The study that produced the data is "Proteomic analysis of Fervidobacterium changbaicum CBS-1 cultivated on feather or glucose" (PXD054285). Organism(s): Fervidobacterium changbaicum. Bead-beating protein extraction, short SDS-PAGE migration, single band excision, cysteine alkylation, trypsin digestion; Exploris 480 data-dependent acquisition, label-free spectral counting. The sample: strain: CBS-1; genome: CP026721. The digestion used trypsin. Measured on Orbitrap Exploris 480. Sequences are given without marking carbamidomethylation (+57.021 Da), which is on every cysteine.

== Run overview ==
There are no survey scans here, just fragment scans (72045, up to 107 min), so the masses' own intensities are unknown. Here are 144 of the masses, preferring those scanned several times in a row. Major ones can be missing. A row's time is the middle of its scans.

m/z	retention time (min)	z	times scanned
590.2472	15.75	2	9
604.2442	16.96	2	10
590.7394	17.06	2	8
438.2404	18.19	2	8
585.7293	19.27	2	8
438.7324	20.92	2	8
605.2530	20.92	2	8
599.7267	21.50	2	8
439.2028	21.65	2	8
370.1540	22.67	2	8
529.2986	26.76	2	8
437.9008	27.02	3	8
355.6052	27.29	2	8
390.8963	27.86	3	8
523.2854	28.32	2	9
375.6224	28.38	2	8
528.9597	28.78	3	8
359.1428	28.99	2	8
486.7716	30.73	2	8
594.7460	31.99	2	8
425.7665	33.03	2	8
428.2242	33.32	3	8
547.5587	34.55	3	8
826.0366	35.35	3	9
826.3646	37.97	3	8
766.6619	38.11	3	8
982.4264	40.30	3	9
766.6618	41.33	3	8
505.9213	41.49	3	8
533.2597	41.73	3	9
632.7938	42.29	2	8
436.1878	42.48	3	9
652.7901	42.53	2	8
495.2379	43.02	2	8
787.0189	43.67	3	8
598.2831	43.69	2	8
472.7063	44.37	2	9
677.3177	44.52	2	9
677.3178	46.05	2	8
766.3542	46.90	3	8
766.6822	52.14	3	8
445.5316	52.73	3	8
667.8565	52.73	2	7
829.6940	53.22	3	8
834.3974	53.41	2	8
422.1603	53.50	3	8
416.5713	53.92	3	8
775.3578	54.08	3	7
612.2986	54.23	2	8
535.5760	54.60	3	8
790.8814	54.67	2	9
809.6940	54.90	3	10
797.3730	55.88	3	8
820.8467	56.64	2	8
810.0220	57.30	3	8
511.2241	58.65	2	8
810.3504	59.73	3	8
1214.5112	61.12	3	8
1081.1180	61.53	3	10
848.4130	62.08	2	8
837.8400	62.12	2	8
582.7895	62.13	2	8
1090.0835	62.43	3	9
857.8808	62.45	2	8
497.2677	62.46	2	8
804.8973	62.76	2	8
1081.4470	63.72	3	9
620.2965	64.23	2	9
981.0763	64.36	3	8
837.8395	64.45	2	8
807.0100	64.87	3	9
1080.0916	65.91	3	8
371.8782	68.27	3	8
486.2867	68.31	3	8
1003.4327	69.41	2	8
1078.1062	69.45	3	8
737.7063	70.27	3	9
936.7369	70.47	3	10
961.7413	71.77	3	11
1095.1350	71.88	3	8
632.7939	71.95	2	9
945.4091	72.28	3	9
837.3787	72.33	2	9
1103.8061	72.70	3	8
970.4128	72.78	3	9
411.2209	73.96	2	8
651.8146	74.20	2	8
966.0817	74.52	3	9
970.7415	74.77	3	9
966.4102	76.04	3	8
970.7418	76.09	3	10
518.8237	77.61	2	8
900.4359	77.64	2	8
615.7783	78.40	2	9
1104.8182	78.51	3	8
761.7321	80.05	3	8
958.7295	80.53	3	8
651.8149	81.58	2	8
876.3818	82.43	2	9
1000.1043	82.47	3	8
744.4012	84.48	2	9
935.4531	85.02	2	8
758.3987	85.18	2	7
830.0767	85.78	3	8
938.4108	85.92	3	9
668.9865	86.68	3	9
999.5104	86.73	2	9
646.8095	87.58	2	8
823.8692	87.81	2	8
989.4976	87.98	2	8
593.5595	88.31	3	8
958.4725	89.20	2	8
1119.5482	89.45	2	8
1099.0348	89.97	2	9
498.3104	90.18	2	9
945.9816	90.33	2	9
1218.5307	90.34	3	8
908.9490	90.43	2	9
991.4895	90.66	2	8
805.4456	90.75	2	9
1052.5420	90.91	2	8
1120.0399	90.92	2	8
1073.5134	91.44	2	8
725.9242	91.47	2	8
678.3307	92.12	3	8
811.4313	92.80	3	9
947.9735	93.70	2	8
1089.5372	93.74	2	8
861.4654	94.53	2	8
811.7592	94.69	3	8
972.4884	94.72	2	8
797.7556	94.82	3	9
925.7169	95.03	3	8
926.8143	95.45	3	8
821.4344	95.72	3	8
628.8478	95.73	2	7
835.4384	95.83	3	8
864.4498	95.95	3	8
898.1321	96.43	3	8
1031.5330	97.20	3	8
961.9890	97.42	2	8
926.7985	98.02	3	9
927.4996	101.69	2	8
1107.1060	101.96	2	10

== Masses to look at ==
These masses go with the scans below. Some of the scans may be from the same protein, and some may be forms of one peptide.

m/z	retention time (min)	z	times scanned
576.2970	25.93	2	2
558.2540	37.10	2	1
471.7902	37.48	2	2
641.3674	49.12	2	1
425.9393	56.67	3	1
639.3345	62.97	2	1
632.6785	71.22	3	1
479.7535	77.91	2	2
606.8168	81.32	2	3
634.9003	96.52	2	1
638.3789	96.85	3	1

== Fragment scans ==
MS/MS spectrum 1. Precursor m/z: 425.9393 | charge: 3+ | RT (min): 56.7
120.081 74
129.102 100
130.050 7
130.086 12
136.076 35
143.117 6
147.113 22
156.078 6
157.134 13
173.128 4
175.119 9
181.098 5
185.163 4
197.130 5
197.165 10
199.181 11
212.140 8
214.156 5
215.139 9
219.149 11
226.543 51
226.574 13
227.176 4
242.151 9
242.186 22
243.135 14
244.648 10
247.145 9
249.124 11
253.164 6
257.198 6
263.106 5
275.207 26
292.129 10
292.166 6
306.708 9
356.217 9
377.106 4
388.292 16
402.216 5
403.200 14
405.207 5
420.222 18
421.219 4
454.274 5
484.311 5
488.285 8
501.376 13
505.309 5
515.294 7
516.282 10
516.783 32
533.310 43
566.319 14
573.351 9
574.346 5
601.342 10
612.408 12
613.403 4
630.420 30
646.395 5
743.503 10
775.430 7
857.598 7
Identified fragments: {"129.102": "y1-H2O", "130.086": "y1-NH3", "136.076": "Imm-Y", "147.113": "y1", "257.198": "y2-H2O", "275.207": "y2", "292.166": "b2", "306.708": "y5-H2O^2", "356.217": "ILE internal", "388.292": "y3", "402.216": "b3-H2O", "403.200": "b3-NH3", "420.222": "b3", "484.311": "y8-NH3^2", "501.376": "y4", "515.294": "b4-H2O", "516.282": "b4-NH3", "533.310": "b4", "612.408": "y5-H2O", "613.403": "y5-NH3", "630.420": "y5", "646.395": "b5", "743.503": "y6", "775.430": "b6"}
Call: KYQILELLKK
Confidence in the match: 0.99

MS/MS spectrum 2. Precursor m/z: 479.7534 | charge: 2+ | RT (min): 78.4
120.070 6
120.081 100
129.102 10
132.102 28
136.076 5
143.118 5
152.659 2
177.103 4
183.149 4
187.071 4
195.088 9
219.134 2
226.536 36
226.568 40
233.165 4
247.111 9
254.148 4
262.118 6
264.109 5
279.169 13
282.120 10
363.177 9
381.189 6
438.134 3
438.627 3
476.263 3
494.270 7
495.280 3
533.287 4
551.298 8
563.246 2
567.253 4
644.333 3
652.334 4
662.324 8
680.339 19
Identified fragments: {"120.081": "Imm-F", "132.102": "y1", "187.071": "GE internal", "195.088": "b2", "264.109": "b3-H2O", "279.169": "y2", "282.120": "b3", "363.177": "b4-H2O", "381.189": "b4", "476.263": "b5-H2O", "494.270": "b5", "533.287": "b6-H2O", "551.298": "b6", "662.324": "b7-H2O", "680.339": "b7"}
Call: GHSVLGEFL
Confidence in the match: 0.99

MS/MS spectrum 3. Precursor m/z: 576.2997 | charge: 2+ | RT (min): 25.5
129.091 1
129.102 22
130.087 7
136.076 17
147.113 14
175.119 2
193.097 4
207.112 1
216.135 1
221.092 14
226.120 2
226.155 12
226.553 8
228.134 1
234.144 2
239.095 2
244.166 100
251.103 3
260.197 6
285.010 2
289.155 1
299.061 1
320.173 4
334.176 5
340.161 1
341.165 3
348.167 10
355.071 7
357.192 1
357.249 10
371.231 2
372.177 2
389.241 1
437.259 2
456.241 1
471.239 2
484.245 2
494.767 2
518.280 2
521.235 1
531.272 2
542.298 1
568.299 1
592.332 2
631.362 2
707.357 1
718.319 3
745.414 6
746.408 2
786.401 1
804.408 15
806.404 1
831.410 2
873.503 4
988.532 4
Identified fragments: {"129.102": "y1-H2O", "130.087": "y1-NH3", "136.076": "Imm-Y", "147.113": "y1", "251.103": "a2", "260.197": "y2", "371.231": "y3-H2O", "372.177": "IEE internal", "389.241": "y3", "437.259": "y7^2", "494.767": "y8^2", "518.280": "y4", "521.235": "b4", "631.362": "y5", "745.414": "y6", "873.503": "y7", "988.532": "y8"}
Call: YDKNIEELK
Confidence in the match: 0.99

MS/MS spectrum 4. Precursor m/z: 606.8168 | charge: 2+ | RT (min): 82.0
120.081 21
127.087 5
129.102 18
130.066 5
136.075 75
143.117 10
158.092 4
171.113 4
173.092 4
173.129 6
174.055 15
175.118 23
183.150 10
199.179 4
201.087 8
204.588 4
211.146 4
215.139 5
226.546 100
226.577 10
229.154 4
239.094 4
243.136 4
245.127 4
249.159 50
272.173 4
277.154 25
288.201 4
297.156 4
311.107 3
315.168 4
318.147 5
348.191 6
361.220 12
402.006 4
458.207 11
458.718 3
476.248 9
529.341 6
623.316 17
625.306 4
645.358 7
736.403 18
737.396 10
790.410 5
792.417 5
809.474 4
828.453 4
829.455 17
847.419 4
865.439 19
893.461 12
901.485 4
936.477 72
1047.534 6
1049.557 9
Identified fragments: {"120.081": "Imm-F", "136.075": "Imm-Y", "158.092": "y1-NH3", "173.092": "AE-CO internal", "175.118": "y1", "201.087": "AE internal", "215.139": "EL-CO internal", "243.136": "EL internal", "245.127": "y2-NH3", "249.159": "a2", "277.154": "b2", "348.191": "b3", "361.220": "y3", "476.248": "y4", "623.316": "y5", "736.403": "y6", "737.396": "b6", "847.419": "y7-H2O", "865.439": "y7", "936.477": "y8", "1049.557": "y9"}
Call: YLAELFDVSR
Confidence in the match: 0.99

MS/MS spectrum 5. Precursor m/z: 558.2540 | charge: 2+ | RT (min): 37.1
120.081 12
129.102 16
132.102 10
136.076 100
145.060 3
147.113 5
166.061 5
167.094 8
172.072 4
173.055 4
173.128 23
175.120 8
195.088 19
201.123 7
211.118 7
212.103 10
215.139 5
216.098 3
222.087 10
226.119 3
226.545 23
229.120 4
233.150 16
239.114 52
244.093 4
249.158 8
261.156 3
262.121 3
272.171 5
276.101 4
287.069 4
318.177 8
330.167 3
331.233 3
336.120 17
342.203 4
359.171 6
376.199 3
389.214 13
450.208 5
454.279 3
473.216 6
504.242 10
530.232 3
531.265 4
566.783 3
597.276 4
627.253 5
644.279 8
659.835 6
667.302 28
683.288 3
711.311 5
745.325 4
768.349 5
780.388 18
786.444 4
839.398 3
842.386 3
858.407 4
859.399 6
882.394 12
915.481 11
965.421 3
Identified fragments: {"129.102": "y1-H2O", "136.076": "Imm-Y", "145.060": "a2", "147.113": "y1", "173.055": "b2", "244.093": "DAG internal", "261.156": "y2", "318.177": "y3", "336.120": "b3", "389.214": "y4", "504.242": "y5", "667.302": "y6", "780.388": "y7"}
Call: DGYIYDAGNK
Confidence in the match: 0.99

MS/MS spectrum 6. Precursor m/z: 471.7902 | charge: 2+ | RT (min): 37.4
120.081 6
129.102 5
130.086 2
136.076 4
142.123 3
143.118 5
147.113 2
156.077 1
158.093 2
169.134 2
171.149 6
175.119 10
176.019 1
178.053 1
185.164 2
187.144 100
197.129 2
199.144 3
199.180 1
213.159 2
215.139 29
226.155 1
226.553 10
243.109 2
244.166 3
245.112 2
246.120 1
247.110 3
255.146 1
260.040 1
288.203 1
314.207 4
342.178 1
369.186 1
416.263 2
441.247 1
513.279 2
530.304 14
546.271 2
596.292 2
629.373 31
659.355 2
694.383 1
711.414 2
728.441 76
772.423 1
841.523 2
Identified fragments: {"158.093": "y1-NH3", "171.149": "VV-CO internal", "175.119": "y1", "185.164": "IV-CO internal", "187.144": "a2", "197.129": "b2-H2O", "199.144": "VV internal", "213.159": "IV internal", "215.139": "b2", "243.109": "NQ internal", "288.203": "y2", "314.207": "b3", "342.178": "VNQ internal", "416.263": "y3", "441.247": "VVNQ internal", "513.279": "y4-NH3", "530.304": "y4", "629.373": "y5", "711.414": "y6-NH3", "728.441": "y6", "841.523": "y7"}
Call: TIVVNQIR
Confidence in the match: 0.99

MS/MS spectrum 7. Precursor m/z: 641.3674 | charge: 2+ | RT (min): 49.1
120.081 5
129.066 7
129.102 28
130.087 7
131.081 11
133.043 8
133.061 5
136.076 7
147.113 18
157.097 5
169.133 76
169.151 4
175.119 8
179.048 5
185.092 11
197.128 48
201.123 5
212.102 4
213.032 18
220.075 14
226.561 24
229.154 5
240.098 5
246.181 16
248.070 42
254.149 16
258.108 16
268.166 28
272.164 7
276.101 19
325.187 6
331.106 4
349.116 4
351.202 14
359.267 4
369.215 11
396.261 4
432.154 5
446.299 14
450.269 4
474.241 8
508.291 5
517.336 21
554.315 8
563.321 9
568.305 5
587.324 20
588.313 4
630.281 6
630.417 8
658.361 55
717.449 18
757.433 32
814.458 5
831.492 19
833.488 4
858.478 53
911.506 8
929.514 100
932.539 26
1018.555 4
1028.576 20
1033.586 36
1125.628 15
Identified fragments: {"129.102": "a2", "157.097": "b2", "175.119": "y1", "254.149": "b3", "268.166": "PVA internal", "369.215": "PVAT internal", "474.241": "y4", "554.315": "y11-H2O^2", "563.321": "y11^2", "587.324": "y5", "658.361": "y6", "757.433": "y7", "858.478": "y8", "911.506": "y9-H2O", "929.514": "y9", "1028.576": "y10", "1125.628": "y11"}
Call: GVPVATVAINNAR
Confidence in the match: 0.99

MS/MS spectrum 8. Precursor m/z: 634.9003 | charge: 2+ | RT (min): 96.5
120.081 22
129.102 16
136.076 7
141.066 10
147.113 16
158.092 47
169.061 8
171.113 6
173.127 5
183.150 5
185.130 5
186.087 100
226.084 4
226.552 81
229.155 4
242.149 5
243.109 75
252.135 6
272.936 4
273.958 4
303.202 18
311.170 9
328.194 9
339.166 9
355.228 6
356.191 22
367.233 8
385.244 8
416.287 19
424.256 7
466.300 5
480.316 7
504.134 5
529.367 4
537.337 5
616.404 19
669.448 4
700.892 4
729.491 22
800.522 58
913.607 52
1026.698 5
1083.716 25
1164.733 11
Identified fragments: {"129.102": "y1-H2O", "147.113": "y1", "158.092": "a2", "169.061": "b2-NH3", "171.113": "GL internal", "185.130": "LA internal", "186.087": "b2", "226.084": "b3-NH3", "229.155": "y2-NH3", "242.149": "AGL internal", "243.109": "b3", "303.202": "y3", "339.166": "b4-NH3", "356.191": "b4", "385.244": "LAIS internal", "416.287": "y4", "529.367": "y5", "616.404": "y6", "729.491": "y7", "800.522": "y8", "913.607": "y9", "1026.698": "y10", "1083.716": "y11"}
Call: NAGLLAISILGVK
Confidence in the match: 0.99

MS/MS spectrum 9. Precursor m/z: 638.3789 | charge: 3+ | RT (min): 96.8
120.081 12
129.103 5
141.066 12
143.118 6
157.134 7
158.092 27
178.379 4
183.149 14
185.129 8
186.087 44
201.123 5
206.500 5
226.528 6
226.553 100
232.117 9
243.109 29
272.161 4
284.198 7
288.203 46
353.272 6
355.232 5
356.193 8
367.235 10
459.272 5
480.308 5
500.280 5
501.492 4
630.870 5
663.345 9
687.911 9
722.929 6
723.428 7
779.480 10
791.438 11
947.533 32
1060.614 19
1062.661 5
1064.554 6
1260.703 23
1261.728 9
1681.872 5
Relative to scan 8, this peptide measures about 644.33 Da heavier. Recurring here: that scan's b2, b3 and b4. Moved by the same mass: scan 8's y1 to 791.438 (y6 here), y3 to 947.533 (y8 here), y4 to 1060.614 (y9 here).
Identified fragments: {"157.134": "LA-CO internal", "158.092": "a2", "185.129": "LA internal", "186.087": "b2", "201.123": "IS internal", "243.109": "b3", "272.161": "AIS internal", "284.198": "GLL internal", "288.203": "y2", "355.232": "AGLL internal", "356.193": "b4", "500.280": "y4", "630.870": "y11^2", "663.345": "y5", "722.929": "y13^2", "723.428": "y13^2 13C", "791.438": "y6", "947.533": "y8", "1060.614": "y9"}
Call: NAGLLAISILGVKYPDLR
Confidence in the match: 0.99

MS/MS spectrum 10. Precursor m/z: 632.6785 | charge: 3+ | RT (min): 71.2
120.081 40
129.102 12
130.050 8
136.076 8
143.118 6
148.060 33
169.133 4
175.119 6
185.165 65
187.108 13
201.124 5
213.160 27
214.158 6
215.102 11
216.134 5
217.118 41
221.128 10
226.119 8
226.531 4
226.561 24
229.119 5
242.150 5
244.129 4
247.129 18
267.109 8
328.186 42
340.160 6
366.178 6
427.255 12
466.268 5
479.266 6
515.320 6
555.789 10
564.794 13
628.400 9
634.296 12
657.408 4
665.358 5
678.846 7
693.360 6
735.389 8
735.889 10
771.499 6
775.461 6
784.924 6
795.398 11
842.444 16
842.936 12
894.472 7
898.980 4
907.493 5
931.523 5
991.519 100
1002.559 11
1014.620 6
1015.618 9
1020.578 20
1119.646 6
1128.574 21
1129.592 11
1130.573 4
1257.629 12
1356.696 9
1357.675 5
Identified fragments: {"136.076": "Imm-Y", "175.119": "y1", "185.165": "a2", "187.108": "DV-CO internal", "201.124": "LD-CO internal", "213.160": "b2", "215.102": "DV internal", "229.119": "LD internal", "267.109": "EH internal", "328.186": "b3", "366.178": "VEH internal", "427.255": "b4", "555.789": "y10-H2O^2", "564.794": "y10^2", "678.846": "y12^2", "735.389": "y13^2", "735.889": "y13^2 13C", "784.924": "y14^2", "795.398": "y7", "842.444": "y15^2", "894.472": "y8", "898.980": "y16^2", "991.519": "y9", "1002.559": "b9", "1128.574": "y10", "1257.629": "y11", "1356.696": "y12"}
Call: VLDVIVEHPVYGEITGR
Confidence in the match: 0.99

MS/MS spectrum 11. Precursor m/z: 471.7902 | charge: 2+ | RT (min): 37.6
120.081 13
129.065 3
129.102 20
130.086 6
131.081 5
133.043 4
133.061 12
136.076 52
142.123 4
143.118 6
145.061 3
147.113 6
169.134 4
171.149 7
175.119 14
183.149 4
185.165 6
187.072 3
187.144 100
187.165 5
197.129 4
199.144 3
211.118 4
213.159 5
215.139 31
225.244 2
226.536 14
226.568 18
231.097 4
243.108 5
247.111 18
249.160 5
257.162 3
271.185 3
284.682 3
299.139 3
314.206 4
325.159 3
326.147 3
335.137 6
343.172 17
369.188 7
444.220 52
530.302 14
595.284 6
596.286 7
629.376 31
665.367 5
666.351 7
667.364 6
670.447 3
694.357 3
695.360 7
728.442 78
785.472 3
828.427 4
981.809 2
Same precursor as scan 6 and at about the same time. The peaks in common include scan 6's b2, b3, y1, y4, y5 and y6.
Identified fragments: {"171.149": "VV-CO internal", "175.119": "y1", "185.165": "IV-CO internal", "187.144": "a2", "197.129": "b2-H2O", "199.144": "VV internal", "213.159": "IV internal", "215.139": "b2", "243.108": "NQ internal", "314.206": "b3", "530.302": "y4", "629.376": "y5", "728.442": "y6"}
Call: TIVVNQIR
Confidence in the match: 0.90

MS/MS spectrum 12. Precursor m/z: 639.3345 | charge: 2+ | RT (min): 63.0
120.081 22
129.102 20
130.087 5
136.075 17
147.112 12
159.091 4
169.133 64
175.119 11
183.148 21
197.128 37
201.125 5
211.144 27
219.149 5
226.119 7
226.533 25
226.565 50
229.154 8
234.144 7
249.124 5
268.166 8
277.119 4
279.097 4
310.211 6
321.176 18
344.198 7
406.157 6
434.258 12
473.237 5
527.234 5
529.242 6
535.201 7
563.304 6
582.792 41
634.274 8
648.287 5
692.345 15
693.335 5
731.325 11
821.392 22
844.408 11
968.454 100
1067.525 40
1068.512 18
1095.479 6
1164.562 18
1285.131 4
Identified fragments: {"120.081": "Imm-F", "129.102": "y1-H2O", "130.087": "y1-NH3", "147.112": "y1", "169.133": "PV-CO internal", "183.148": "a2", "197.128": "PV internal", "201.125": "IS internal", "211.144": "b2", "234.144": "y2", "249.124": "FE-CO internal", "277.119": "FE internal", "310.211": "b3", "321.176": "y3", "344.198": "PVF internal", "406.157": "FEE internal", "434.258": "y4", "473.237": "PVFE internal", "535.201": "FEEE internal", "563.304": "y5", "582.792": "y10^2", "692.345": "y6", "731.325": "PVFEEE internal", "821.392": "y7", "844.408": "b7", "968.454": "y8", "1067.525": "y9"}
Call: IPVFEEEISSK
Confidence in the match: 0.99

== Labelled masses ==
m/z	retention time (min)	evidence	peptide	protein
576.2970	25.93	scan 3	YDKNIEELK	PH domain-containing protein (A0ABX5QSU2)
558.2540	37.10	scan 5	DGYIYDAGNK	Transcription repressor NadR (A0AAE5X9Q0)
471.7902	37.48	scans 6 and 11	TIVVNQIR	PH domain-containing protein (A0ABX5QSU2)
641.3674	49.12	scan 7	GVPVATVAINNAR	purE
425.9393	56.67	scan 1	KYQILELLKK	Transcription repressor NadR (A0AAE5X9Q0)
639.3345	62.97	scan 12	IPVFEEEISSK	PH domain-containing protein (A0ABX5QSU2)
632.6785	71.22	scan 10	VLDVIVEHPVYGEITGR	Transcription repressor NadR (A0AAE5X9Q0)
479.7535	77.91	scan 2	GHSVLGEFL	PH domain-containing protein (A0ABX5QSU2)
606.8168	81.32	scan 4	YLAELFDVSR	Transcription repressor NadR (A0AAE5X9Q0)
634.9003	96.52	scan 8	NAGLLAISILGVK	purE
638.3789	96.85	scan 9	NAGLLAISILGVKYPDLR	purE

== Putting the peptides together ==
- Scans 1, 4, 5 and 10: 4 peptides of Transcription repressor NadR (CBS1_01435, A0AAE5X9Q0). These scans cover residues 4-13, 22-31, 53-62 and 90-106 of its 171 residues.
- Scans 2, 3, 6, 11 and 12: 4 peptides of PH domain-containing protein (CBS1_06660, A0ABX5QSU2). These scans cover residues 77-93, 96-104 and 205-215 of its 243 residues.
- Scans 7, 8 and 9: 3 peptides of N5-carboxyaminoimidazole ribonucleotide mutase (purE, A0ABX5QUD3). These scans cover residues 100-130 of its 166 residues.